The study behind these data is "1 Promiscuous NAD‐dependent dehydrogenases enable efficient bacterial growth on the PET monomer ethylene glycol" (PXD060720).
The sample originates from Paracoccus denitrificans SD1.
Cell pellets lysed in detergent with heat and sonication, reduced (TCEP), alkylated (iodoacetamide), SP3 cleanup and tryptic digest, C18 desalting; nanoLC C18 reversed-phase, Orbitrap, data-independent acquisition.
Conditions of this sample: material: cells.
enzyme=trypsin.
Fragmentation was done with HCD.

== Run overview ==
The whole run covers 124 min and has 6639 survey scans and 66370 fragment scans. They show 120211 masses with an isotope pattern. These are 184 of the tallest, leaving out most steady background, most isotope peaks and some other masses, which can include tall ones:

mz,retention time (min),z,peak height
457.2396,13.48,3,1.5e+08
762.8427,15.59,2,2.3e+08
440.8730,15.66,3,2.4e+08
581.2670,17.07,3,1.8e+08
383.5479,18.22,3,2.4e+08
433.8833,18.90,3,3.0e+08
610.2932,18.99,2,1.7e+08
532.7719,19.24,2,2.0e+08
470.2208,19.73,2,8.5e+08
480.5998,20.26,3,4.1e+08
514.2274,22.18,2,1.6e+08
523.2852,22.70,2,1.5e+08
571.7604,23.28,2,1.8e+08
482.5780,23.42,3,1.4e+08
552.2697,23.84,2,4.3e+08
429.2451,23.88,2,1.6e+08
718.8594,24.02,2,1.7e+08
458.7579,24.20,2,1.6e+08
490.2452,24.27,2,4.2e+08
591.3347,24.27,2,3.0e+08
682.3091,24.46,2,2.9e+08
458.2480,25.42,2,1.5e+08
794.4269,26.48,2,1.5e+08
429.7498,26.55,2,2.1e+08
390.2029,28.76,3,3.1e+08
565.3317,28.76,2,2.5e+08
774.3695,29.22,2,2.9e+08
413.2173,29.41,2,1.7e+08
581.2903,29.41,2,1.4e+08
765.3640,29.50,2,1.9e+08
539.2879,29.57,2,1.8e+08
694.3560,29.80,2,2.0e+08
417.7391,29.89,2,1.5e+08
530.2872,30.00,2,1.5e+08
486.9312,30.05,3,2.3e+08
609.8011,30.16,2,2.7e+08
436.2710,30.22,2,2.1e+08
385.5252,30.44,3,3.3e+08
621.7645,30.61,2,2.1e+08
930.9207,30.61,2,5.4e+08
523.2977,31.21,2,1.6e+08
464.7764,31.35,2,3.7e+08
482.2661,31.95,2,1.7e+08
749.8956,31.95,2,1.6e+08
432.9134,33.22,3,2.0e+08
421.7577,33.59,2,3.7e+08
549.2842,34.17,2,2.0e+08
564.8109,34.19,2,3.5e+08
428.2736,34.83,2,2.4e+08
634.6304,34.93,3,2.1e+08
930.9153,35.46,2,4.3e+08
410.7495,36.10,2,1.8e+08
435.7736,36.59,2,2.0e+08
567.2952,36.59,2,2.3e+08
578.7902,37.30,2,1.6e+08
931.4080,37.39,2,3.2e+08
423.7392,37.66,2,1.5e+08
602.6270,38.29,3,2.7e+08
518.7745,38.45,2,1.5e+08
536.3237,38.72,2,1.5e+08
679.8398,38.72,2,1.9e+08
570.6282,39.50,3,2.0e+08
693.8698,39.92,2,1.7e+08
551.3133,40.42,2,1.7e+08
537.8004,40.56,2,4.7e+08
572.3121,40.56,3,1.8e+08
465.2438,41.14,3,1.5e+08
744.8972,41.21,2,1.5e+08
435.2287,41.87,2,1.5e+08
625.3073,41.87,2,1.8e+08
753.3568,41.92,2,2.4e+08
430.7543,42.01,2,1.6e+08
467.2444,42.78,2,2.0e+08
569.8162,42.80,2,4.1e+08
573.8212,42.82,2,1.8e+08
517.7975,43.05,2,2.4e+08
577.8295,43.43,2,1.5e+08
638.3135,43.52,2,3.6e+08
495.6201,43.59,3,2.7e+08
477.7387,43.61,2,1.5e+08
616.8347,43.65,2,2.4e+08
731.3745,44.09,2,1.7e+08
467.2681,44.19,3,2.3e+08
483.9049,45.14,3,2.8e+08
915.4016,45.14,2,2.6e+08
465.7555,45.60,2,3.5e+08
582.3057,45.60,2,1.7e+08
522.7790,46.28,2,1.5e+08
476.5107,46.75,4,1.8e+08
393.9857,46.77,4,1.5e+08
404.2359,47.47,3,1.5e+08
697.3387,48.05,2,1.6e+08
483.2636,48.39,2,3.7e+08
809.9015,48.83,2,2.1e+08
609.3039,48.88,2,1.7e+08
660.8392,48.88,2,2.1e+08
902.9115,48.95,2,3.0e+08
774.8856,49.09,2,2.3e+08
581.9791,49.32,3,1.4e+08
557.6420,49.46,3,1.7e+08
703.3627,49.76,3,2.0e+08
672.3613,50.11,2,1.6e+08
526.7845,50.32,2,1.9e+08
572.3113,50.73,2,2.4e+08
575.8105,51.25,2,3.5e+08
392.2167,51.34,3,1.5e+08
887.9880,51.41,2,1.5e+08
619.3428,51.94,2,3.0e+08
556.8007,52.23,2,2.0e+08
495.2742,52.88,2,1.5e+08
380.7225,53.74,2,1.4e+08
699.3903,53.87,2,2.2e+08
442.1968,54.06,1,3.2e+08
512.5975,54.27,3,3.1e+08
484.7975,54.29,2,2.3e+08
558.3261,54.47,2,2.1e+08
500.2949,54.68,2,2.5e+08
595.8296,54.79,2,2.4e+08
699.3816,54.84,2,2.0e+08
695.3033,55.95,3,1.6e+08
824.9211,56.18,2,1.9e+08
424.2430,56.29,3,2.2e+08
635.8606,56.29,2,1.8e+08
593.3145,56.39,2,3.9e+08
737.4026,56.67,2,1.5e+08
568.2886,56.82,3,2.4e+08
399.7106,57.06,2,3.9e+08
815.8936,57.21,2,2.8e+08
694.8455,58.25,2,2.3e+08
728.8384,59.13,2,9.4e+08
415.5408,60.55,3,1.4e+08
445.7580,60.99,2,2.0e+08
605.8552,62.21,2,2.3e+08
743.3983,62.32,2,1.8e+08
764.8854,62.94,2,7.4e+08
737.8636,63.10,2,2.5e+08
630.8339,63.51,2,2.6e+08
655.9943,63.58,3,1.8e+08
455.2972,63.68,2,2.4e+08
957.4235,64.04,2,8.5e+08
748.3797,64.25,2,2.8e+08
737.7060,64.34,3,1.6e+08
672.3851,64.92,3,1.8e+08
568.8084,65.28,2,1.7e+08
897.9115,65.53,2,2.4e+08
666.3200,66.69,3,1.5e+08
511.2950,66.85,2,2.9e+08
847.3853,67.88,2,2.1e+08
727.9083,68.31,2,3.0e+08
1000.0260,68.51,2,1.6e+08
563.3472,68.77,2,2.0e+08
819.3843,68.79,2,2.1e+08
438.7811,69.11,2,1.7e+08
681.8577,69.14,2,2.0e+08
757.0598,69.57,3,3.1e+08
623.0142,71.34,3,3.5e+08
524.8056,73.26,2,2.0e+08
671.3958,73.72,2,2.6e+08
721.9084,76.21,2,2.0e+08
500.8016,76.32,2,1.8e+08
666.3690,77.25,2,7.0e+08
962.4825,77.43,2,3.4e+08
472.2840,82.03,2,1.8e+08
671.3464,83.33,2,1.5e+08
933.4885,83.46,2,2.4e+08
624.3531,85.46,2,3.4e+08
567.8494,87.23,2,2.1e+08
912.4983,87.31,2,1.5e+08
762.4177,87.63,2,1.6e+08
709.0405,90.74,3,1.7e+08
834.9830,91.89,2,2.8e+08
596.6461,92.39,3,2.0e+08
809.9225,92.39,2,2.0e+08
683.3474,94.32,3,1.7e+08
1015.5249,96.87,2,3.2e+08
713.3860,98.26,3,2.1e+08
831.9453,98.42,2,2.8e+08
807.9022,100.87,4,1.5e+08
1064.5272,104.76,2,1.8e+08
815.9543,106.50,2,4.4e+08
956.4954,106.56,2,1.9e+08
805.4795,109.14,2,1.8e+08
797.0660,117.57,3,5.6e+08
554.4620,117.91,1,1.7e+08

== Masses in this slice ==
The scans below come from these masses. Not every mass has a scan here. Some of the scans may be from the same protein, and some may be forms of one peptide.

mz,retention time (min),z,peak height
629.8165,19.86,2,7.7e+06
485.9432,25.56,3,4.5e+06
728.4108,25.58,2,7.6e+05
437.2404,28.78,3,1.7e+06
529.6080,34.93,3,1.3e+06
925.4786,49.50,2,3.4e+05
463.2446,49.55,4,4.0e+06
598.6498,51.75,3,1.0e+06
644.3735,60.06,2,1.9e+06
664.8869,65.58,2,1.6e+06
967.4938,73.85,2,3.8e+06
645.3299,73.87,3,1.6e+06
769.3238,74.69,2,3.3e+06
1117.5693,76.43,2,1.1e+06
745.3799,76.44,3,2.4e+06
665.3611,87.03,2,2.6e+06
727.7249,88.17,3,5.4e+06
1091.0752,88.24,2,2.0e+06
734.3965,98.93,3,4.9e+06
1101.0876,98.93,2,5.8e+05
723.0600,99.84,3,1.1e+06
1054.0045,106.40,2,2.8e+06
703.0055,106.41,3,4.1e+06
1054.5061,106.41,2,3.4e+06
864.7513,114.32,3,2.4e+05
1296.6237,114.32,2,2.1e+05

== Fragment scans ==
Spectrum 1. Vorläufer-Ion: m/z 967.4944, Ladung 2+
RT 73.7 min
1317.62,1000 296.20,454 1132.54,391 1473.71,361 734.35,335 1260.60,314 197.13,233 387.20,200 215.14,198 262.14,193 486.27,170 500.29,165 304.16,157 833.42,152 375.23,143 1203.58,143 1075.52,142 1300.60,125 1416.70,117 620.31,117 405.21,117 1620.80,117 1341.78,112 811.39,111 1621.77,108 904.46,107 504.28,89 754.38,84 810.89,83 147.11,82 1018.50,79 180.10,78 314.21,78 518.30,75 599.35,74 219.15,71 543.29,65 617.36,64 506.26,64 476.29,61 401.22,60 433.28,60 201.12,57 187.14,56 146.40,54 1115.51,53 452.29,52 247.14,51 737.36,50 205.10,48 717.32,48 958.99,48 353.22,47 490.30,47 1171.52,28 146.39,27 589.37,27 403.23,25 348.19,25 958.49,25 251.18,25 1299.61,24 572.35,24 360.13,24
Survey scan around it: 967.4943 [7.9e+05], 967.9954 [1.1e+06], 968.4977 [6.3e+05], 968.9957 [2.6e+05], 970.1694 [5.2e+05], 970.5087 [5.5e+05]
Best match: ITVFGVGGAGGNAVNNMIDK (confidence 99%)
Source protein: Cell division protein FtsZ (ftsZ, A1BAK7)
Labelled peaks: 147.11 (y1); 187.14 (a2); 197.13 (b2-H2O); 201.12 (internal TV); 205.10 (internal FG); 215.14 (b2); 219.15 (internal VF-CO); 247.14 (internal VF); 262.14 (y2); 296.20 (b3-H2O); 304.16 (internal VFG); 314.21 (b3); 348.19 (internal TVF); 360.13 (internal NNM); 375.23 (y3); 403.23 (internal VFGV); 405.21 (internal TVFG); 490.30 (a5); 500.29 (b5-H2O); 506.26 (y4); 518.30 (b5); 589.37 (a6); 599.35 (b6-H2O); 617.36 (b6); 620.31 (y5); 717.32 (y6-NH3); 734.35 (y6); 737.36 (y16²⁺); 810.89 (y17²⁺); 811.39 (y17²⁺+i); 833.42 (y7); 904.46 (y8); 958.49 (precursor-H2O²⁺); 958.99 (precursor-NH3²⁺); 1018.50 (y9); 1075.52 (y10); 1115.51 (y11-NH3); 1132.54 (y11); 1203.58 (y12); 1260.60 (y13); 1299.61 (y14-H2O); 1300.60 (y14-NH3); 1317.62 (y14); 1416.70 (y15); 1473.71 (y16)

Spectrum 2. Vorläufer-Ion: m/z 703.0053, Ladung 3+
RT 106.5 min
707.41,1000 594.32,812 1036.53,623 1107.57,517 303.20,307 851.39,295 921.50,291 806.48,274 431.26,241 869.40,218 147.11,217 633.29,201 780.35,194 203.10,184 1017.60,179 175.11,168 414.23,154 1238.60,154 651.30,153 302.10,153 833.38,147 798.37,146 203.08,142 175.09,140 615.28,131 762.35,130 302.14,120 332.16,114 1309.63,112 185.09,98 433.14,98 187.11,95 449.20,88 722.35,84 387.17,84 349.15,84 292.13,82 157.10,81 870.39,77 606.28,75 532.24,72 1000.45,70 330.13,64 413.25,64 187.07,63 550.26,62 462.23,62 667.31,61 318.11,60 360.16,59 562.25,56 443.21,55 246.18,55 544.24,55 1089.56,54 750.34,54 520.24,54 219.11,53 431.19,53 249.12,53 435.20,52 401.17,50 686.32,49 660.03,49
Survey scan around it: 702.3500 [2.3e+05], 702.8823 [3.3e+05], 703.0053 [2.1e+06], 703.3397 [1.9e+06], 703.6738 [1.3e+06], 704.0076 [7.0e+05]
Best match: TTFTEAFAMADDVLYQGVK (confidence 99%)
Source protein: Cell division protein FtsZ (ftsZ, A1BAK7)
Labelled peaks: 147.11 (y1); 157.10 (internal GV); 175.09 (internal AM-CO); 175.11 (a2); 185.09 (b2-H2O); 187.07 (internal AD); 203.08 (internal AM); 203.10 (b2); 219.11 (internal AF); 246.18 (y2); 249.12 (internal TF); 292.13 (internal YQ); 302.10 (internal ADD); 302.14 (internal TEA); 303.20 (y3); 318.11 (internal MAD); 330.13 (internal DDV); 332.16 (b3-H2O); 349.15 (internal YQG); 413.25 (y4-H2O); 414.23 (y4-NH3); 431.26 (y4); 433.14 (internal MADD); 443.21 (internal DDVL); 449.20 (internal FTEA); 462.23 (internal LYQG); 562.25 (b5-H2O); 594.32 (y5); 633.29 (b6-H2O); 651.30 (b6); 707.41 (y6); 780.35 (b7-H2O); 798.37 (b7); 806.48 (y7); 851.39 (b8-H2O); 869.40 (b8); 921.50 (y8); 1000.45 (b9); 1036.53 (y9); 1089.56 (y10-H2O); 1107.57 (y10); 1238.60 (y11); 1309.63 (y12)

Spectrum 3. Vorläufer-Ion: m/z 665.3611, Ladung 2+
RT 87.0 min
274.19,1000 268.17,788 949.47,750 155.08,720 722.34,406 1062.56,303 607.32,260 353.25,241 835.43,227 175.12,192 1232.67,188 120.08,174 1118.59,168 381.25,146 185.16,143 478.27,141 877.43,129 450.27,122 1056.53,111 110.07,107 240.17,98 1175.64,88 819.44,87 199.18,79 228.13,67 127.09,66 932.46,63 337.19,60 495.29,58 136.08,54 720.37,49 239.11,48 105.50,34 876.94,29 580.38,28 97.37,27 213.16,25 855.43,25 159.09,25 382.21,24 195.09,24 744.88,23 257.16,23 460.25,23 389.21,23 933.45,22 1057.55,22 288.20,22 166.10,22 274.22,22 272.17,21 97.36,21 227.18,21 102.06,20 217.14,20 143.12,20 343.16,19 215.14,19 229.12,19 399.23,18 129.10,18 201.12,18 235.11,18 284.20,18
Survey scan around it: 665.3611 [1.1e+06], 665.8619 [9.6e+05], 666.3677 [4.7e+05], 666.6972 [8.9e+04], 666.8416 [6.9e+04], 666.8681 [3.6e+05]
Best match: PGLINLDFADVR (confidence 99%)
Source protein: Cell division protein FtsZ (ftsZ, A1BAK7)
Labelled peaks: 120.08 (imm(F)); 127.09 (a2); 155.08 (b2); 175.12 (y1); 199.18 (internal LI-CO); 201.12 (internal LD-CO); 227.18 (internal LI); 228.13 (internal IN); 229.12 (internal LD); 240.17 (a3); 257.16 (y2-NH3); 268.17 (b3); 274.19 (y2); 284.20 (internal GLI); 343.16 (internal NLD); 353.25 (a4); 381.25 (b4); 389.21 (y3); 460.25 (y4); 478.27 (b5-NH3); 495.29 (b5); 607.32 (y5); 722.34 (y6); 835.43 (y7); 949.47 (y8); 1056.53 (b10); 1062.56 (y9); 1175.64 (y10); 1232.67 (y11)

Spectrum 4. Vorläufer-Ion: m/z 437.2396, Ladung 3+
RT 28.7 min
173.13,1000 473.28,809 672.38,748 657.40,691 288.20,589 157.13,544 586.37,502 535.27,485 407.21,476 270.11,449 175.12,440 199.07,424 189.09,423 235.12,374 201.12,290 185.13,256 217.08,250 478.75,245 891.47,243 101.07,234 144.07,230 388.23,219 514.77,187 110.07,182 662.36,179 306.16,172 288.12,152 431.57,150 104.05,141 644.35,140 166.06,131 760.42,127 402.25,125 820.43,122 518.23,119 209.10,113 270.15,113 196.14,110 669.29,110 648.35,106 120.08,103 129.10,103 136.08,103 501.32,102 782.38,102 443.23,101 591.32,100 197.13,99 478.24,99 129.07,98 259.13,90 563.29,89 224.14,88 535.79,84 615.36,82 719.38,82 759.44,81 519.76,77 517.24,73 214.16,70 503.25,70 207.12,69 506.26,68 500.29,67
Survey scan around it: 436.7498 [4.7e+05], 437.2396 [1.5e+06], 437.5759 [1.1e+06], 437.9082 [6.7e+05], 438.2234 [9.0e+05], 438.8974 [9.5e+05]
Best match: LAPHATALQTMR (confidence 99%)
Source protein: Ubiquinone biosynthesis hydroxylase, UbiH/UbiF/VisC/COQ6 family (Pden_3942, A1B914)
Labelled peaks: 101.07 (imm(Q)); 104.05 (imm(M)); 110.07 (imm(H)); 157.13 (a2); 175.12 (y1); 185.13 (b2); 259.13 (y4-H2O²⁺); 306.16 (y2); 388.23 (b8²⁺); 407.21 (y3); 478.24 (internal PHATA); 506.26 (y9-NH3²⁺); 514.77 (y9²⁺); 518.23 (y4-NH3); 535.27 (y4); 563.29 (y10²⁺); 591.32 (b6); 644.35 (b7-H2O); 648.35 (y5); 662.36 (b7); 719.38 (y6); 820.43 (y7); 891.47 (y8)
Probable co-eluting peptide: DTAIANLR, 2+, precursor 437.24. Ions: 217.08 (b2); 288.12 (b3); 288.20 (y2); 402.25 (y3); 473.28 (y4); 586.37 (y5); 657.40 (y6)

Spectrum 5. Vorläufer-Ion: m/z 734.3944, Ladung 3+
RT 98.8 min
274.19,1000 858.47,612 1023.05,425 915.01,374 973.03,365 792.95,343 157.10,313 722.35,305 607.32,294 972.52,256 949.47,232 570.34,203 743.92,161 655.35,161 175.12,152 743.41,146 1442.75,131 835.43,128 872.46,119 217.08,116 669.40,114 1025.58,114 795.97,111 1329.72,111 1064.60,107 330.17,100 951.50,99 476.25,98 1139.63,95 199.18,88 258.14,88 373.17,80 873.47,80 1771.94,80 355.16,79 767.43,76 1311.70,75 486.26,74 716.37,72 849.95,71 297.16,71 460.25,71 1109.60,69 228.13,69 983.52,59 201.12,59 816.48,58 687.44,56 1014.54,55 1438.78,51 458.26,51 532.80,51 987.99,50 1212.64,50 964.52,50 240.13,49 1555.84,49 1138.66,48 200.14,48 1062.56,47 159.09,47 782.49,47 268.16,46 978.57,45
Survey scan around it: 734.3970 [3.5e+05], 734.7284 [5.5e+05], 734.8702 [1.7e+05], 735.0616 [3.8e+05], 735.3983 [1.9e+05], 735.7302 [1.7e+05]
Relative to scan 3, the neutral mass is about 871.45 Da heavier. Recurring here: that scan's y1, y2, y4, y5, y6, y7, y8 and y9. Moved by the same mass: that scan's b3 to 1139.63 (b11 here).
Best match: GVTDLMVRPGLINLDFADVR (confidence 99%)
Source protein: Cell division protein FtsZ (ftsZ, A1BAK7)
Labelled peaks: 157.10 (b2); 175.12 (y1); 200.14 (internal IN-CO); 201.12 (internal VT); 217.08 (internal TD); 228.13 (internal IN); 240.13 (b3-H2O); 258.14 (b3); 268.16 (internal PGL); 274.19 (y2); 330.17 (internal TDL); 355.16 (b4-H2O); 373.17 (b4); 458.26 (a5); 460.25 (y4); 476.25 (b9-H2O²⁺); 486.26 (b5); 607.32 (y5); 716.37 (b7); 722.35 (y6); 743.41 (y13²⁺); 743.92 (y13²⁺+i); 792.95 (y14²⁺); 835.43 (y7); 849.95 (y15-NH3²⁺); 858.47 (y15²⁺); 872.46 (b8); 915.01 (y16²⁺); 949.47 (y8); 951.50 (b9-H2O); 972.52 (y17²⁺); 973.03 (y17²⁺+i); 1014.54 (y18-NH3²⁺); 1023.05 (y18²⁺); 1062.56 (y9); 1139.63 (b11); 1311.70 (y12-H2O); 1329.72 (y12)

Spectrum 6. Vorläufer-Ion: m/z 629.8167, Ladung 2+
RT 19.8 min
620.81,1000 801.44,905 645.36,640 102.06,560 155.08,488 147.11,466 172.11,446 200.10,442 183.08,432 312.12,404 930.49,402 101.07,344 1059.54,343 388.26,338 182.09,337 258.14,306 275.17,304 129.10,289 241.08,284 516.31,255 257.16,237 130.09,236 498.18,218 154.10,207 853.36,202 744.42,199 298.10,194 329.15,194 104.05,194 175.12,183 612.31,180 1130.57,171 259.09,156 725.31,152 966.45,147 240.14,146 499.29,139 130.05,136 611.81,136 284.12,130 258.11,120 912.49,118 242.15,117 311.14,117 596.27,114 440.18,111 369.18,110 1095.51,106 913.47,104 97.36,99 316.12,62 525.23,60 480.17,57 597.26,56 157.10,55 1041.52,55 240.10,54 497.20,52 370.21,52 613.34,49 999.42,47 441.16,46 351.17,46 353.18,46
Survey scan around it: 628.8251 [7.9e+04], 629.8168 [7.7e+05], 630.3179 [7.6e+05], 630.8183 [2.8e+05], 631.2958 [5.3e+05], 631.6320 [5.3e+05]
Best match: QAEEGVEQLQK (confidence 99%)
Source protein: Cell division protein FtsZ (ftsZ, A1BAK7)
Labelled peaks: 101.07 (a1); 102.06 (imm(E)); 129.10 (y1-H2O); 130.09 (y1-NH3); 147.11 (y1); 157.10 (internal GV); 172.11 (a2); 182.09 (b2-H2O); 183.08 (b2-NH3); 200.10 (b2); 240.10 (internal EQ-H2O); 241.08 (internal EE-H2O); 242.15 (internal QL); 257.16 (y2-H2O); 258.11 (internal EQ); 258.14 (y2-NH3); 259.09 (internal EE); 275.17 (y2); 298.10 (internal EEG-H2O); 311.14 (b3-H2O); 312.12 (b3-NH3); 316.12 (internal EEG); 329.15 (b3); 370.21 (internal QLQ); 388.26 (y3); 440.18 (b4-H2O); 441.16 (b4-NH3); 497.20 (b5-H2O); 498.18 (b5-NH3); 499.29 (y4-NH3); 516.31 (y4); 596.27 (b6-H2O); 597.26 (b6-NH3); 620.81 (precursor-H2O²⁺); 645.36 (y5); 725.31 (b7-H2O); 744.42 (y6); 801.44 (y7); 853.36 (b8-H2O); 912.49 (y8-H2O); 913.47 (y8-NH3); 930.49 (y8); 966.45 (b9-H2O); 1041.52 (y9-H2O); 1059.54 (y9); 1130.57 (y10)

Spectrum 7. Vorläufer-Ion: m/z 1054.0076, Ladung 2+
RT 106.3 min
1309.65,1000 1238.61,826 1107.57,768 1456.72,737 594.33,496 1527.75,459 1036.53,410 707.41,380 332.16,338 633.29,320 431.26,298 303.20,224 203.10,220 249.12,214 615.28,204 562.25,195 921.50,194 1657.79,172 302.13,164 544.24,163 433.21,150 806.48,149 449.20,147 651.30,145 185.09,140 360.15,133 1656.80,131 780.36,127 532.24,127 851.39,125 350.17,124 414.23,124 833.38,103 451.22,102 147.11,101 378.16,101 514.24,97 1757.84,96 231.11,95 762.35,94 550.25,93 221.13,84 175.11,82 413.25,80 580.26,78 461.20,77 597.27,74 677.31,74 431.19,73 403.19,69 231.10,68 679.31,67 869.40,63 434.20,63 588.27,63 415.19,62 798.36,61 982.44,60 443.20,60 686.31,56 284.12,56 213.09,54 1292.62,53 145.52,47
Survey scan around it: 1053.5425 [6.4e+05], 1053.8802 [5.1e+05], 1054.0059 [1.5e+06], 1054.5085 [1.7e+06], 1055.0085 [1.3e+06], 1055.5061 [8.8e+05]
Same neutral mass as scan 2, in a different charge state and at about the same time. Recurring here: that scan's y5, y6, y7, y8, y9, y10, y11 and y12.
Best match: TTFTEAFAMADDVLYQGVK (confidence 99%)
Source protein: Cell division protein FtsZ (ftsZ, A1BAK7)
Labelled peaks: 147.11 (y1); 175.11 (a2); 185.09 (b2-H2O); 203.10 (b2); 213.09 (internal TE-H2O); 221.13 (internal TF-CO); 231.10 (internal TE); 231.11 (internal TF-H2O); 249.12 (internal TF); 284.12 (internal TEA-H2O); 302.13 (internal TEA); 303.20 (y3); 332.16 (b3-H2O); 350.17 (b3); 360.15 (internal FTE-H2O); 378.16 (internal FTE); 413.25 (y4-H2O); 414.23 (y4-NH3); 431.26 (y4); 433.21 (b4-H2O); 449.20 (internal FTEA); 451.22 (b4); 562.25 (b5-H2O); 580.26 (b5); 594.33 (y5); 633.29 (b6-H2O); 651.30 (b6); 707.41 (y6); 780.36 (b7-H2O); 798.36 (b7); 806.48 (y7); 851.39 (b8-H2O); 869.40 (b8); 921.50 (y8); 1036.53 (y9); 1107.57 (y10); 1238.61 (y11); 1292.62 (y12-NH3); 1309.65 (y12); 1456.72 (y13); 1527.75 (y14); 1656.80 (y15); 1657.79 (y15+i); 1757.84 (y16)

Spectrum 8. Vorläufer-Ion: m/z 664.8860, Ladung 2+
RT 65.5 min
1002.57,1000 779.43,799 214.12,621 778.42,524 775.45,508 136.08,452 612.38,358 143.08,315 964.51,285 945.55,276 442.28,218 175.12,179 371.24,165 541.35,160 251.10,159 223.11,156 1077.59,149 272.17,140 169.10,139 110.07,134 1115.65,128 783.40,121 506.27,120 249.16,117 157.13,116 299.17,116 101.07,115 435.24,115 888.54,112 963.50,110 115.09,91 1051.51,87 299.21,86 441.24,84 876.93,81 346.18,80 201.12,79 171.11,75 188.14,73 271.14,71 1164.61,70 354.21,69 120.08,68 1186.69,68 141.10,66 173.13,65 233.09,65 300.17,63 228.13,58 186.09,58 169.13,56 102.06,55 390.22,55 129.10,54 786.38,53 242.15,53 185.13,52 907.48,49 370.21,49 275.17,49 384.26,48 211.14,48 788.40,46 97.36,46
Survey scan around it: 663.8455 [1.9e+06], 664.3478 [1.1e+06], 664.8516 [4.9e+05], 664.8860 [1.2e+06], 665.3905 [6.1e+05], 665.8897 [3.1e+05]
Best match: AAALGGLYAVAPVR (confidence 99%)
Source protein: Ubiquinone biosynthesis hydroxylase, UbiH/UbiF/VisC/COQ6 family (Pden_3942, A1B914)
Labelled peaks: 115.09 (a2); 136.08 (imm(Y)); 141.10 (internal AP-CO); 143.08 (b2); 157.13 (internal AL-CO); 169.10 (internal AP); 171.11 (internal LG); 175.12 (y1); 185.13 (internal AL); 214.12 (b3); 228.13 (internal LGG); 242.15 (internal ALG); 299.17 (internal ALGG); 354.21 (y3-NH3); 371.24 (y3); 441.24 (b6); 442.28 (y4); 541.35 (y5); 612.38 (y6); 775.45 (y7); 888.54 (y8); 945.55 (y9); 1002.57 (y10); 1115.65 (y11); 1186.69 (y12)

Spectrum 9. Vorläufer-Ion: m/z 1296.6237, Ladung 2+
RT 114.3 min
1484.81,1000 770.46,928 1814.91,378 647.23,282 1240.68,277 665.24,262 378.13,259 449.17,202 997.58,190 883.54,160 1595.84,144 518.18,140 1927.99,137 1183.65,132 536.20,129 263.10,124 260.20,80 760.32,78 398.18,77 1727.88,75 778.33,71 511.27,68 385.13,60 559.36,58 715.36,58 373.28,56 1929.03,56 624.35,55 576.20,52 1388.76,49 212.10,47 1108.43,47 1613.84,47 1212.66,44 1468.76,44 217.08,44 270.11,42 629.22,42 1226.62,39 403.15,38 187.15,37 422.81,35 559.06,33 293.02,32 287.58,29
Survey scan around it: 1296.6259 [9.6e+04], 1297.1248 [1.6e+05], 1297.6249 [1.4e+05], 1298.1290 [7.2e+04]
Best match: DFDASEISDQPFGWNLPNWLLK (confidence 99%)
Source protein: Ubiquinone biosynthesis hydroxylase, UbiH/UbiF/VisC/COQ6 family (Pden_3942, A1B914)
Labelled peaks: 212.10 (internal PN); 217.08 (internal SE); 260.20 (y2); 263.10 (b2); 373.28 (y3); 378.13 (b3); 398.18 (internal PNW); 403.15 (internal DASE); 449.17 (b4); 511.27 (internal WNLP); 518.18 (b5-H2O); 536.20 (b5); 559.36 (y4); 624.35 (internal PNWLL); 647.23 (b6-H2O); 665.24 (b6); 715.36 (internal PFGWNL); 760.32 (b7-H2O); 770.46 (y6); 778.33 (b7); 883.54 (y7); 997.58 (y8); 1108.43 (b10); 1183.65 (y9); 1240.68 (y10); 1484.81 (y12); 1595.84 (y13-NH3); 1727.88 (y14); 1814.91 (y15); 1927.99 (y16)

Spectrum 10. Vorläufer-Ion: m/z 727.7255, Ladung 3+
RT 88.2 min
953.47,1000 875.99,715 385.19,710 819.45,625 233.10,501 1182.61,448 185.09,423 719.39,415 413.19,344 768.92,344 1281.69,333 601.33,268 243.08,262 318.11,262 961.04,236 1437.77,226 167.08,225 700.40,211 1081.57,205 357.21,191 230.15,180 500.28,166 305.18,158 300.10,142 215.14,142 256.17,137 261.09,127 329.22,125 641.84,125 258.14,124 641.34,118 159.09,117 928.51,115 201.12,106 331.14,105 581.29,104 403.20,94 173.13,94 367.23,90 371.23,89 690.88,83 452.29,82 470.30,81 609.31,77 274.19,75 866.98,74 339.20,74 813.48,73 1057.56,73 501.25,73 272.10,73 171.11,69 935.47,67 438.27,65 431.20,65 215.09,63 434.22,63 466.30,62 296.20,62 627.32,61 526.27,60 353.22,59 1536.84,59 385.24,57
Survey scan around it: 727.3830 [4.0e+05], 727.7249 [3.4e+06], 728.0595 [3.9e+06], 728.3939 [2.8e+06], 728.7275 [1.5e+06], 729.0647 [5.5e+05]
Best match: EMGILTVGVVTKPFQFEGTK (confidence 99%)
Source protein: Cell division protein FtsZ (ftsZ, A1BAK7)
Labelled peaks: 171.11 (internal GI); 173.13 (internal TV-CO); 201.12 (internal TV); 215.14 (internal LT); 230.15 (y2-H2O); 233.10 (a2); 243.08 (b2-H2O); 256.17 (internal VGV); 258.14 (internal TVG); 261.09 (b2); 300.10 (b3-H2O); 305.18 (y3); 318.11 (b3); 329.22 (internal VTK); 357.21 (internal TVGV); 371.23 (internal LTVG); 385.24 (internal GILT); 403.20 (a4); 413.19 (b4-H2O); 431.20 (b4); 434.22 (y4); 526.27 (b5-H2O); 581.29 (y5); 627.32 (b6-H2O); 641.34 (y11²⁺); 641.84 (y11²⁺+i); 690.88 (y12²⁺); 719.39 (y13²⁺); 768.92 (y14²⁺); 819.45 (y15²⁺); 866.98 (y16-H2O²⁺); 875.99 (y16²⁺); 935.47 (y8-H2O); 953.47 (y8); 961.04 (y18²⁺); 1081.57 (y9); 1182.61 (y10); 1281.69 (y11); 1437.77 (y13); 1536.84 (y14)

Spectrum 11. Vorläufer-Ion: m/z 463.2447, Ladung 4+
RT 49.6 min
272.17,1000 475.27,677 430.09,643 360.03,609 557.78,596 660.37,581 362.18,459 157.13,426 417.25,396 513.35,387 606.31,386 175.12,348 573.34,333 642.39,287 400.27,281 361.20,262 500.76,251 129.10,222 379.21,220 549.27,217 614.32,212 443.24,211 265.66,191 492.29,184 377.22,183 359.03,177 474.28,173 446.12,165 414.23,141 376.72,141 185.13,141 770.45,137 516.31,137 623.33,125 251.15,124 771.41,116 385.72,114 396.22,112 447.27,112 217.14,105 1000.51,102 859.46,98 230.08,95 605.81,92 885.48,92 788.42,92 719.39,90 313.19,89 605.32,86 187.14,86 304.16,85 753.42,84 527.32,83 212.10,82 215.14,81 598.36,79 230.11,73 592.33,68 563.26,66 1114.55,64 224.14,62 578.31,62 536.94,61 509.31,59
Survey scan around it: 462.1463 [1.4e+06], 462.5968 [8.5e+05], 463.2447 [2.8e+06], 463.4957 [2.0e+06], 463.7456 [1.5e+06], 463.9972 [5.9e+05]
Best match: QIHLMLNDDQELKPR (confidence 99%)
Source protein: Cell division protein FtsZ (ftsZ, A1BAK7)
Labelled peaks: 175.12 (y1); 224.14 (b2-H2O); 230.08 (internal ND); 251.15 (internal IH); 272.17 (y2); 313.19 (y5-NH3²⁺); 361.20 (b3-H2O); 362.18 (b3-NH3); 376.72 (y6-H2O²⁺); 377.22 (y6-NH3²⁺); 379.21 (b3); 400.27 (y3); 443.24 (y7²⁺); 474.28 (b4-H2O); 475.27 (b4-NH3); 492.29 (b4); 500.76 (y8²⁺); 513.35 (y4); 536.94 (y13³⁺); 549.27 (y9-NH3²⁺); 557.78 (y9²⁺); 605.32 (b5-H2O); 605.81 (y10-NH3²⁺); 606.31 (b5-NH3); 614.32 (y10²⁺); 623.33 (b5); 642.39 (y5); 719.39 (b6-NH3); 753.42 (y6-NH3); 770.45 (y6); 885.48 (y7); 1000.51 (y8); 1114.55 (y9)
Probable co-eluting peptide: ALQTLAQSGVLER, 3+, precursor 462.60. Ions: 185.13 (b2); 304.16 (y2); 414.23 (b4); 417.25 (y3); 516.31 (y4); 527.32 (b5); 573.34 (y5); 598.36 (b6); 660.37 (y6); 788.42 (y7); 859.46 (y8)

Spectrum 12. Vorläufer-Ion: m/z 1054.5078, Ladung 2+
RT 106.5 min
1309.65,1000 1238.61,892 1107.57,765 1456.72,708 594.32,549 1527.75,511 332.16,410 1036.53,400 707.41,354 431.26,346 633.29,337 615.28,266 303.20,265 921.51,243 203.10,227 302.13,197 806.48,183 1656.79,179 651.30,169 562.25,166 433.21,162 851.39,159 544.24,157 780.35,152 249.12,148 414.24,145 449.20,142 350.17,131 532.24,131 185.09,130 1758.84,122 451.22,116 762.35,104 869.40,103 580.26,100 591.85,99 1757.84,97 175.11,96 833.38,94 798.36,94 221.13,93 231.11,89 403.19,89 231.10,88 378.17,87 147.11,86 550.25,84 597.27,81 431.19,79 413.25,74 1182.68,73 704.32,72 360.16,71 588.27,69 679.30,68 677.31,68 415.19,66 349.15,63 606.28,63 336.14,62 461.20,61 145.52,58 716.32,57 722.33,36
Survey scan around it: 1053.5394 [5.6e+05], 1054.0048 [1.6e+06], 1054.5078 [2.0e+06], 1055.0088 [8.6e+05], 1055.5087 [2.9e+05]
Best match: TTFTEAFAMADDVLYQGVK selected as M+1 (confidence 99%)
Source protein: Cell division protein FtsZ (ftsZ, A1BAK7)
Labelled peaks: 147.11 (y1); 175.11 (a2); 185.09 (b2-H2O); 203.10 (b2); 221.13 (internal TF-CO); 231.10 (internal TE); 231.11 (internal TF-H2O); 249.12 (internal TF); 302.13 (internal TEA); 303.20 (y3); 332.16 (b3-H2O); 349.15 (internal YQG); 350.17 (b3); 360.16 (internal FTE-H2O); 378.17 (internal FTE); 413.25 (y4-H2O); 414.24 (y4-NH3); 431.26 (y4); 433.21 (b4-H2O); 449.20 (internal FTEA); 451.22 (b4); 562.25 (b5-H2O); 580.26 (b5); 594.32 (y5); 633.29 (b6-H2O); 651.30 (b6); 707.41 (y6); 780.35 (b7-H2O); 798.36 (b7); 806.48 (y7); 851.39 (b8-H2O); 869.40 (b8); 921.51 (y8); 1036.53 (y9); 1107.57 (y10); 1238.61 (y11); 1309.65 (y12); 1456.72 (y13); 1527.75 (y14); 1656.79 (y15); 1757.84 (y16); 1758.84 (y16+i)

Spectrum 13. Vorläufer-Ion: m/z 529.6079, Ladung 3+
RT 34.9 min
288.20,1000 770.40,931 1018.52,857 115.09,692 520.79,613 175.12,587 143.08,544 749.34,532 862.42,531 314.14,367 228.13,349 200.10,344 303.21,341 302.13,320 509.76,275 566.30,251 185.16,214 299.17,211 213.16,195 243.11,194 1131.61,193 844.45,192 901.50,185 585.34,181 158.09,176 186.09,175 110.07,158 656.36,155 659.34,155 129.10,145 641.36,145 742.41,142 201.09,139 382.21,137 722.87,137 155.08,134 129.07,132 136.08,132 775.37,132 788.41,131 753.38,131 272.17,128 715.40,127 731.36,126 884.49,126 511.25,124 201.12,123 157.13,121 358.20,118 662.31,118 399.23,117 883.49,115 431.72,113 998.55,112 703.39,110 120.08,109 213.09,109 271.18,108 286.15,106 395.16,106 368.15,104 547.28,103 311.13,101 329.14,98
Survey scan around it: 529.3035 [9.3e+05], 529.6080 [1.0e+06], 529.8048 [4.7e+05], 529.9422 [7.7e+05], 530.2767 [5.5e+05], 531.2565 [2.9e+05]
Best match: unidentified
Some peaks fit a peptide that may have been co-isolated: RLEEIELR, 2+, precursor 529.30. Ions: 175.12 (y1); 288.20 (y2); 399.23 (b3); 641.36 (b5); 770.40 (b6); 788.41 (y6); 883.49 (b7); 901.50 (y7)

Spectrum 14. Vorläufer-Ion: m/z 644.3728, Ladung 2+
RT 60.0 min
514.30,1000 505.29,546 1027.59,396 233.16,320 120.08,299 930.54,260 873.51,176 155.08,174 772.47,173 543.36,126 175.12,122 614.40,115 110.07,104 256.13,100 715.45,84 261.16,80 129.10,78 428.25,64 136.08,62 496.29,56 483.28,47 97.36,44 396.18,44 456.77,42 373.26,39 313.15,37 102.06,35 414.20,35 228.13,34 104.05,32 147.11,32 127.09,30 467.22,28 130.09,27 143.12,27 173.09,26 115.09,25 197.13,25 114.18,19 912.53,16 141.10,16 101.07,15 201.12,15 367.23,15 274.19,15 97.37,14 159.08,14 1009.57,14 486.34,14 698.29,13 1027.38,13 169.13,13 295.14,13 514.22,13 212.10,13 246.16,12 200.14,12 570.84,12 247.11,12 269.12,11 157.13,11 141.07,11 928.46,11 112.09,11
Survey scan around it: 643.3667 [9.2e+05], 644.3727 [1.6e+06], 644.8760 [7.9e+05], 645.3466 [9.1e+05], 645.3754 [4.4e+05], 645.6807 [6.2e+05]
Best match: FLPGTGTAGLVVR (confidence 99%)
Source protein: Ubiquinone biosynthesis hydroxylase, UbiH/UbiF/VisC/COQ6 family (Pden_3942, A1B914)
Labelled peaks: 112.09 (imm(R-NH3)); 120.08 (imm(F)); 127.09 (internal PG-CO); 141.07 (internal GT-H2O); 155.08 (internal PG); 159.08 (internal GT); 173.09 (internal TA); 175.12 (y1); 233.16 (a2); 256.13 (internal PGT); 261.16 (b2); 274.19 (y2); 313.15 (internal PGTG); 373.26 (y3); 414.20 (internal PGTGT); 428.25 (y9-H2O²⁺); 456.77 (y10-H2O²⁺); 486.34 (y4); 505.29 (y11-H2O²⁺); 514.30 (y11²⁺); 543.36 (y5); 570.84 (y12²⁺); 614.40 (y6); 715.45 (y7); 772.47 (y8); 873.51 (y9); 912.53 (y10-H2O); 930.54 (y10); 1027.59 (y11)

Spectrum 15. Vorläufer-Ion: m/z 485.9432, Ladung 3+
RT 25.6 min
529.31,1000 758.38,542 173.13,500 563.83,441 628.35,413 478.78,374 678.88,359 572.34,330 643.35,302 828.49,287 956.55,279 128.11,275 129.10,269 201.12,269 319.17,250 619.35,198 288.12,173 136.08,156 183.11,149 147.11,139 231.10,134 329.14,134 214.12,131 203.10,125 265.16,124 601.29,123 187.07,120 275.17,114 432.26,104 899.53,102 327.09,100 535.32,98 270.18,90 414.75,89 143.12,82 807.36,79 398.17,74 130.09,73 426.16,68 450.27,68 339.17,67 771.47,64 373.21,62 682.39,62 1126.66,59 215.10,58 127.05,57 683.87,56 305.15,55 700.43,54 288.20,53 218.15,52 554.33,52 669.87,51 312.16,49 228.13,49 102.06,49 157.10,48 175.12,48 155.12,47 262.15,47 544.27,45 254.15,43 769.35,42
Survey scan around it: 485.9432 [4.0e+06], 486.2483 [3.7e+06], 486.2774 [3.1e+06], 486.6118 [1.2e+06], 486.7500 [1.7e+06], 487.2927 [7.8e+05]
Best match: VTEGLGAGAKPSIGAK (confidence 99%)
Source protein: Cell division protein FtsZ (ftsZ, A1BAK7)
Labelled peaks: 102.06 (imm(E)); 129.10 (y1-H2O); 130.09 (y1-NH3); 147.11 (y1); 173.13 (a2); 183.11 (b2-H2O); 187.07 (internal EG); 201.12 (b2); 203.10 (internal TE-CO); 218.15 (y2); 228.13 (internal GLG); 231.10 (internal TE); 275.17 (y3); 288.12 (internal TEG); 312.16 (b3-H2O); 414.75 (y9²⁺); 450.27 (y10²⁺); 478.78 (y11²⁺); 535.32 (y12²⁺); 554.33 (y6-H2O); 563.83 (y13²⁺); 572.34 (y6); 619.35 (y14-H2O²⁺); 628.35 (y14²⁺); 669.87 (y15-H2O²⁺); 678.88 (y15²⁺); 700.43 (y7); 771.47 (y8); 828.49 (y9); 899.53 (y10); 956.55 (y11); 1126.66 (y13)
Probable co-eluting peptide: GGVDNPLGSR, 2+, precursor 486.25. Ions: 175.12 (y1); 214.12 (b3); 262.15 (y2); 319.17 (y3); 329.14 (b4); 432.26 (y4); 529.31 (y5); 643.35 (y6); 758.38 (y7)

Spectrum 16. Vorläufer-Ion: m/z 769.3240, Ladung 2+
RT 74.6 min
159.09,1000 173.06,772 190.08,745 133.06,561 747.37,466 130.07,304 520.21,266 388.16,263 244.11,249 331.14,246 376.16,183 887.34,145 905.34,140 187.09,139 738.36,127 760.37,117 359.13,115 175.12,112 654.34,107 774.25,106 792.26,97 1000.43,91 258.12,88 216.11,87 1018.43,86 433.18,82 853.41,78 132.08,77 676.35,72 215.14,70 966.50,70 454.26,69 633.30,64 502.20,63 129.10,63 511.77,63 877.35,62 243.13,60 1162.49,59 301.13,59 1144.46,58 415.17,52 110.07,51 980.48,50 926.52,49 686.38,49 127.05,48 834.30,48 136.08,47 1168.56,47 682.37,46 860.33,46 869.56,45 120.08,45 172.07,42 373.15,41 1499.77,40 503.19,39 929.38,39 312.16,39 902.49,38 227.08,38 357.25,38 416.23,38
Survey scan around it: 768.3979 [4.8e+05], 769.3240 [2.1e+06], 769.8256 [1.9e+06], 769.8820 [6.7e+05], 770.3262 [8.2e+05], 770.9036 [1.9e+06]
Best match: not identified

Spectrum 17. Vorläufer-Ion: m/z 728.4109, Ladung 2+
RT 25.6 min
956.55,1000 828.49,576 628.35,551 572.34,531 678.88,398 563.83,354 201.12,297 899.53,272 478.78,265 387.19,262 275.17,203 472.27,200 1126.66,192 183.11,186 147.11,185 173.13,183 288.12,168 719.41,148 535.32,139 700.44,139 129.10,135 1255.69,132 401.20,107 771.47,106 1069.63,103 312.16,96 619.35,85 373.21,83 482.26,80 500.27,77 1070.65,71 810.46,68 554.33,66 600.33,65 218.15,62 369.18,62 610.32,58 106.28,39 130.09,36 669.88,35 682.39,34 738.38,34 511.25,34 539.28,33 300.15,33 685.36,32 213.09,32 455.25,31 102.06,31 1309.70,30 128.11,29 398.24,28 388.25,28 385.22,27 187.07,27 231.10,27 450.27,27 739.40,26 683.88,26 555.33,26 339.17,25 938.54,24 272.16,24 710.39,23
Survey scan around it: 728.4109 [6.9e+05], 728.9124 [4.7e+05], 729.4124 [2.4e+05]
Same neutral mass as scan 15, at another charge and at about the same time. Shared peaks include that scan's y10²⁺, y11, y11²⁺, y12²⁺, y13, y13²⁺, y14²⁺ and y15²⁺.
Best match: VTEGLGAGAKPSIGAK (confidence 99%)
Source protein: Cell division protein FtsZ (ftsZ, A1BAK7)
Labelled peaks: 102.06 (imm(E)); 129.10 (y1-H2O); 130.09 (y1-NH3); 147.11 (y1); 173.13 (a2); 183.11 (b2-H2O); 187.07 (internal EG); 201.12 (b2); 213.09 (internal TE-H2O); 218.15 (y2); 231.10 (internal TE); 275.17 (y3); 288.12 (internal TEG); 300.15 (internal EGL); 312.16 (b3-H2O); 369.18 (b4-H2O); 387.19 (b4); 388.25 (y4); 401.20 (internal TEGL); 450.27 (y10²⁺); 472.27 (a5); 478.78 (y11²⁺); 482.26 (b5-H2O); 500.27 (b5); 535.32 (y12²⁺); 539.28 (b6-H2O); 554.33 (y6-H2O); 563.83 (y13²⁺); 572.34 (y6); 610.32 (b7-H2O); 619.35 (y14-H2O²⁺); 628.35 (y14²⁺); 669.88 (y15-H2O²⁺); 678.88 (y15²⁺); 685.36 (b8); 700.44 (y7); 719.41 (precursor-H2O²⁺); 738.38 (b9-H2O); 771.47 (y8); 828.49 (y9); 899.53 (y10); 938.54 (y11-H2O); 956.55 (y11); 1069.63 (y12); 1126.66 (y13); 1255.69 (y14); 1309.70 (b15)

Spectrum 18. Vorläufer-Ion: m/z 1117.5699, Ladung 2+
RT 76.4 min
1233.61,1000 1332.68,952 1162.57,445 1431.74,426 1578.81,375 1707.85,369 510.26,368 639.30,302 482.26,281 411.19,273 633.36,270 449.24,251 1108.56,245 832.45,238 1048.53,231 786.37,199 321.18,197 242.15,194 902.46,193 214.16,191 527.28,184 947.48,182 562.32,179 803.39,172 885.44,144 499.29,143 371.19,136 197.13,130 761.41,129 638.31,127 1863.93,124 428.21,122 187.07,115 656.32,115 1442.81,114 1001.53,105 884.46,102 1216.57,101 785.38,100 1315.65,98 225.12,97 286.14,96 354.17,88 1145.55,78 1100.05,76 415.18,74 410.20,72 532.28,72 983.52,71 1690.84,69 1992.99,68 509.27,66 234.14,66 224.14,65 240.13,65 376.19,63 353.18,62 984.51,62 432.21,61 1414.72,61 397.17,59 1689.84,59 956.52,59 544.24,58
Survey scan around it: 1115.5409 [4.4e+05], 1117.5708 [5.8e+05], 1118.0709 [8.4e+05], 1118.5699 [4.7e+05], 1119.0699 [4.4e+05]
Best match: QLEGVEFVVANTDAQALQSSK (confidence 99%)
Source protein: Cell division protein FtsZ (ftsZ, A1BAK7)
Labelled peaks: 187.07 (internal EG); 214.16 (a2); 224.14 (b2-H2O); 225.12 (b2-NH3); 234.14 (y2); 242.15 (b2); 286.14 (internal EGV); 321.18 (y3); 353.18 (b3-H2O); 354.17 (b3-NH3); 371.19 (b3); 376.19 (internal VEF); 410.20 (b4-H2O); 411.19 (b4-NH3); 415.18 (internal EGVE); 428.21 (b4); 432.21 (y4-NH3); 449.24 (y4); 499.29 (a5); 509.27 (b5-H2O); 510.26 (b5-NH3); 527.28 (b5); 562.32 (y5); 633.36 (y6); 638.31 (b6-H2O); 639.30 (b6-NH3); 656.32 (b6); 761.41 (y7); 785.38 (b7-H2O); 786.37 (b7-NH3); 803.39 (b7); 832.45 (y8); 884.46 (b8-H2O); 885.44 (b8-NH3); 902.46 (b8); 947.48 (y9); 983.52 (b9-H2O); 984.51 (b9-NH3); 1001.53 (b9); 1048.53 (y10); 1108.56 (precursor-H2O²⁺); 1145.55 (y11-NH3); 1162.57 (y11); 1216.57 (y12-NH3); 1233.61 (y12); 1315.65 (y13-NH3); 1332.68 (y13); 1414.72 (y14-NH3); 1431.74 (y14); 1578.81 (y15); 1689.84 (y16-H2O); 1690.84 (y16-NH3); 1707.85 (y16); 1992.99 (y19)

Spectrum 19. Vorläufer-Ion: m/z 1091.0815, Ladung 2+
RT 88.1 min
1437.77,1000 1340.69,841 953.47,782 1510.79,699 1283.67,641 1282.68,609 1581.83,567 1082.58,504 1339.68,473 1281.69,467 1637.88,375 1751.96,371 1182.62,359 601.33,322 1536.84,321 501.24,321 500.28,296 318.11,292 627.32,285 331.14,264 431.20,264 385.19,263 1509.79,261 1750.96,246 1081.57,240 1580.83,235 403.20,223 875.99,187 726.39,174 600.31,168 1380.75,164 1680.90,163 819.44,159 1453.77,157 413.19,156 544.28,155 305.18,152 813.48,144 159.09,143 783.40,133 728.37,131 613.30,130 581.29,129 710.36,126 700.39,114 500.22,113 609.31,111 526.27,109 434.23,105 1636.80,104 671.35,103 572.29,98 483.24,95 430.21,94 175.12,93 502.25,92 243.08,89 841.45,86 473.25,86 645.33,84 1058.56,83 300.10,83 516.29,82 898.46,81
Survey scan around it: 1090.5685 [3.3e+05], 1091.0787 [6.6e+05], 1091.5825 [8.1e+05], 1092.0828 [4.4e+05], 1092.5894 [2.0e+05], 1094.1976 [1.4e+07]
Same neutral mass as scan 10, at another charge and at about the same time. Shared peaks include that scan's y8, y9, y10, y11, y13, y14, y15²⁺ and y16²⁺.
Best match: EMGILTVGVVTKPFQFEGTK (confidence 99%)
Source protein: Cell division protein FtsZ (ftsZ, A1BAK7)
Labelled peaks: 243.08 (b2-H2O); 300.10 (b3-H2O); 305.18 (y3); 318.11 (b3); 403.20 (a4); 413.19 (b4-H2O); 431.20 (b4); 434.23 (y4); 516.29 (a5); 526.27 (b5-H2O); 544.28 (b5); 581.29 (y5); 627.32 (b6-H2O); 645.33 (b6); 726.39 (b7-H2O); 783.40 (b8-H2O); 819.44 (y15²⁺); 875.99 (y16²⁺); 953.47 (y8); 1081.57 (y9); 1082.58 (precursor-NH3²⁺); 1182.62 (y10); 1281.69 (y11); 1380.75 (y12); 1437.77 (y13); 1536.84 (y14); 1637.88 (y15); 1750.96 (y16); 1751.96 (y16+i)
Probable co-eluting peptide: SGWVAVAGLGPGAEDLVTPEVR, 2+, precursor 1090.57. Ions: 175.12 (y1); 331.14 (b3); 430.21 (b4); 500.28 (y4); 600.31 (b6); 671.35 (b7); 728.37 (b8); 813.48 (y7); 841.45 (b9); 1339.68 (y13); 1509.79 (y15); 1580.83 (y16)

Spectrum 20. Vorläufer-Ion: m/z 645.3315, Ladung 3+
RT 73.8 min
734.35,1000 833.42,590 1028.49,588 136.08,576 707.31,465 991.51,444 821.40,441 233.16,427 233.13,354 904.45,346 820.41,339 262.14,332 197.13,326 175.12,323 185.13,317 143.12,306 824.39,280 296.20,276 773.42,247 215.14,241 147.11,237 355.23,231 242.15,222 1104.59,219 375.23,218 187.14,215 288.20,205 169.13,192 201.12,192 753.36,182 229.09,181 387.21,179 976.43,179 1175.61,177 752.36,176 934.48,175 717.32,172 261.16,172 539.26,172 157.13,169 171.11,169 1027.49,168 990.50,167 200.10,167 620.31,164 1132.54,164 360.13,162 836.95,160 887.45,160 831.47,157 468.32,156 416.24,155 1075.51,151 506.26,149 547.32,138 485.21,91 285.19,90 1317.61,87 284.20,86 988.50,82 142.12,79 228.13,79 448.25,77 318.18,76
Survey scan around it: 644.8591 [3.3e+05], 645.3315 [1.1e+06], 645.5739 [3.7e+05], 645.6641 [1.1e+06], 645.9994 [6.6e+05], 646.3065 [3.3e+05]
The same neutral mass as scan 1, in a different charge state and at about the same time. Recurring here: scan 1's y4, y5, y6, y7, y8, y10, y11 and y14.
Best match: ITVFGVGGAGGNAVNNMIDK (confidence 99%)
Source protein: Cell division protein FtsZ (ftsZ, A1BAK7)
Labelled peaks: 147.11 (y1); 187.14 (a2); 197.13 (b2-H2O); 215.14 (b2); 229.09 (internal GGN); 262.14 (y2); 296.20 (b3-H2O); 360.13 (internal NNM); 375.23 (y3); 506.26 (y4); 620.31 (y5); 717.32 (y6-NH3); 734.35 (y6); 833.42 (y7); 904.45 (y8); 1075.51 (y10); 1132.54 (y11); 1317.61 (y14)

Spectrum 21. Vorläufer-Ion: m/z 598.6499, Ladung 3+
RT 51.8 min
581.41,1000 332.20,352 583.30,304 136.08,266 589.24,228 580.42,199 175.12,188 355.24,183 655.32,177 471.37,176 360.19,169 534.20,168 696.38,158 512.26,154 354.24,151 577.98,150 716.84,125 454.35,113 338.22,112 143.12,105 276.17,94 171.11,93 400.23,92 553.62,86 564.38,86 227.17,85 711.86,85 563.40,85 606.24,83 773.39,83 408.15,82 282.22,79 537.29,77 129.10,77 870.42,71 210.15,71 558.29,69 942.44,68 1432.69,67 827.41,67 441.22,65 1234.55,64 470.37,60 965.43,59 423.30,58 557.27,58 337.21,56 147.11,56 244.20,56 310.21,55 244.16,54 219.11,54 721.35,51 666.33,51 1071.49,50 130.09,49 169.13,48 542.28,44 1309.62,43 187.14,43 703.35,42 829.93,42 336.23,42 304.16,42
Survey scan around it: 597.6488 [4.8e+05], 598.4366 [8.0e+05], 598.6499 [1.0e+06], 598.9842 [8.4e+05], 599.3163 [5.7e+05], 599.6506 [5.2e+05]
Best match: unassigned

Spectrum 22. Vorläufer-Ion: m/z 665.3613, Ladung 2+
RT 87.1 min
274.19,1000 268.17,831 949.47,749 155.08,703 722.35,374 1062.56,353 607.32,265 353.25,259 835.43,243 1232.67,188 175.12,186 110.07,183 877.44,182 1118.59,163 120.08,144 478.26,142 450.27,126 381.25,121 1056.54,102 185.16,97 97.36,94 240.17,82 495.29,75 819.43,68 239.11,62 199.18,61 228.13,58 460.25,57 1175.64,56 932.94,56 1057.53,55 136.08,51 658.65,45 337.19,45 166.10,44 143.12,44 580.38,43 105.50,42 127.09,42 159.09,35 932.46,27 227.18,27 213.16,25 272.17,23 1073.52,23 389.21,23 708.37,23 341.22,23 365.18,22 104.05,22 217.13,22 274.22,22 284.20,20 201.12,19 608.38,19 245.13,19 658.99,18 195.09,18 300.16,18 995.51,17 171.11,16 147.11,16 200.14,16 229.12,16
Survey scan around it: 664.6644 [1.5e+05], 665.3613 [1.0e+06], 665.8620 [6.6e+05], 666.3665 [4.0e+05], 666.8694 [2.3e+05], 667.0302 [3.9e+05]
The same precursor as scan 3 and at about the same time. Shared peaks include that scan's y4, y5, y6, y7, y8, y9, y10 and y11.
Best match: PGLINLDFADVR (confidence 99%)
Source protein: Cell division protein FtsZ (ftsZ, A1BAK7)
Labelled peaks: 120.08 (imm(F)); 127.09 (a2); 143.12 (internal GL-CO); 155.08 (b2); 171.11 (internal GL); 175.12 (y1); 199.18 (internal LI-CO); 200.14 (internal IN-CO); 201.12 (internal LD-CO); 227.18 (internal LI); 228.13 (internal IN); 229.12 (internal LD); 240.17 (a3); 268.17 (b3); 274.19 (y2); 284.20 (internal GLI); 341.22 (internal LIN); 353.25 (a4); 381.25 (b4); 389.21 (y3); 460.25 (y4); 478.26 (b5-NH3); 495.29 (b5); 607.32 (y5); 722.35 (y6); 835.43 (y7); 932.46 (y8-NH3); 949.47 (y8); 1056.54 (b10); 1062.56 (y9); 1175.64 (y10); 1232.67 (y11)

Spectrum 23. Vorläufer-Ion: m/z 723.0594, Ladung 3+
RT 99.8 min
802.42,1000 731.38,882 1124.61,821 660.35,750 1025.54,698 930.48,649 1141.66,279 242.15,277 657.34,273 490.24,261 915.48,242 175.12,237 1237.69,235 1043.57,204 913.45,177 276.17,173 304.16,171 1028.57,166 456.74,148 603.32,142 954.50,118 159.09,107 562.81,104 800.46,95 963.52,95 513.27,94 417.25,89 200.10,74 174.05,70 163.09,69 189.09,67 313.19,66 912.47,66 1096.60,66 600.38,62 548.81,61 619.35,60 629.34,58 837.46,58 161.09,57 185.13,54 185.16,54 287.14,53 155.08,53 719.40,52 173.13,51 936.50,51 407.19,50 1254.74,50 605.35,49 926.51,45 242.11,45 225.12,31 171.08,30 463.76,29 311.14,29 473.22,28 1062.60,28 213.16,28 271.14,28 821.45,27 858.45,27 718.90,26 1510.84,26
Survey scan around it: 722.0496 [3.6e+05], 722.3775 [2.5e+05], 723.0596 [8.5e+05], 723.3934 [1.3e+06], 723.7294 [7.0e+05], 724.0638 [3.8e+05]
Best match: STAFLHPSIAVLQAAGLWER (confidence 99%)
Source protein: Ubiquinone biosynthesis hydroxylase, UbiH/UbiF/VisC/COQ6 family (Pden_3942, A1B914)
Labelled peaks: 159.09 (imm(W)); 161.09 (a2); 171.08 (b2-H2O); 175.12 (y1); 185.13 (internal IA); 185.16 (internal VL-CO); 189.09 (b2); 200.10 (internal QA); 213.16 (internal VL); 242.11 (b3-H2O); 242.15 (internal LQ); 271.14 (internal QAA); 287.14 (y2-NH3); 304.16 (y2); 313.19 (internal LQA); 407.19 (b4); 456.74 (y8-H2O²⁺); 473.22 (y3-NH3); 490.24 (y3); 513.27 (b10²⁺); 562.81 (b11²⁺); 603.32 (y4); 619.35 (b12²⁺); 629.34 (a6); 657.34 (b6); 660.35 (y5); 718.90 (b14²⁺); 731.38 (y6); 802.42 (y7); 912.47 (y8-H2O); 913.45 (y8-NH3); 926.51 (a9); 930.48 (y8); 954.50 (b9); 1025.54 (b10); 1043.57 (y9); 1124.61 (b11); 1237.69 (b12); 1510.84 (y14)

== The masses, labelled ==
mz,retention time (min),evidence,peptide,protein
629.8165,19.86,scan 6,QAEEGVEQLQK,ftsZ
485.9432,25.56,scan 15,VTEGLGAGAKPSIGAK,ftsZ
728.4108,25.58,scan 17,VTEGLGAGAKPSIGAK,ftsZ
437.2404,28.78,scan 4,LAPHATALQTMR,"Ubiquinone biosynthesis hydroxylase, UbiH/UbiF/VisC/COQ6 family (A1B914)"
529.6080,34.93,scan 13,unknown,-
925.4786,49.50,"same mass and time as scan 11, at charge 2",QIHLMLNDDQELKPR,ftsZ
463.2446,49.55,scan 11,QIHLMLNDDQELKPR,ftsZ
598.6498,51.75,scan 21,unknown,-
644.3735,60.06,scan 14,FLPGTGTAGLVVR,"Ubiquinone biosynthesis hydroxylase, UbiH/UbiF/VisC/COQ6 family (A1B914)"
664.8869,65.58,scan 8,AAALGGLYAVAPVR,"Ubiquinone biosynthesis hydroxylase, UbiH/UbiF/VisC/COQ6 family (A1B914)"
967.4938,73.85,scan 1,ITVFGVGGAGGNAVNNMIDK,ftsZ
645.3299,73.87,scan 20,ITVFGVGGAGGNAVNNMIDK,ftsZ
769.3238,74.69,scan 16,unknown,-
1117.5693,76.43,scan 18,QLEGVEFVVANTDAQALQSSK,ftsZ
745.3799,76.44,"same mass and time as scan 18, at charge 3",QLEGVEFVVANTDAQALQSSK,ftsZ
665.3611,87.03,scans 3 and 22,PGLINLDFADVR,ftsZ
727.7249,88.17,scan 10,EMGILTVGVVTKPFQFEGTK,ftsZ
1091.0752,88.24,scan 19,EMGILTVGVVTKPFQFEGTK,ftsZ
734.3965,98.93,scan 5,GVTDLMVRPGLINLDFADVR,ftsZ
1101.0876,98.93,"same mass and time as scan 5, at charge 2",GVTDLMVRPGLINLDFADVR,ftsZ
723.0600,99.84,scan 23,STAFLHPSIAVLQAAGLWER,"Ubiquinone biosynthesis hydroxylase, UbiH/UbiF/VisC/COQ6 family (A1B914)"
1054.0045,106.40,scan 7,TTFTEAFAMADDVLYQGVK,ftsZ
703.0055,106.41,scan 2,TTFTEAFAMADDVLYQGVK,ftsZ
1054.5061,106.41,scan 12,TTFTEAFAMADDVLYQGVK selected as M+1,ftsZ
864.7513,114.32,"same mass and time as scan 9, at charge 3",DFDASEISDQPFGWNLPNWLLK,"Ubiquinone biosynthesis hydroxylase, UbiH/UbiF/VisC/COQ6 family (A1B914)"
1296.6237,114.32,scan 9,DFDASEISDQPFGWNLPNWLLK,"Ubiquinone biosynthesis hydroxylase, UbiH/UbiF/VisC/COQ6 family (A1B914)"

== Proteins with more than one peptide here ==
- Scans 1, 2, 3, 5, 6, 7, 10, 11, 12, 15, 17, 18, 19, 20 and 22: 9 peptides of Cell division protein FtsZ (ftsZ, A1BAK7). These scans cover residues 4-59, 70-85, 128-147, 151-161 and 182-220 of its 544 residues.
- Scans 4, 8, 9, 14 and 23: 5 peptides of Ubiquinone biosynthesis hydroxylase, UbiH/UbiF/VisC/COQ6 family (Pden_3942, A1B914). These scans cover residues 52-83, 99-120, 135-147 and 372-385 of its 396 residues.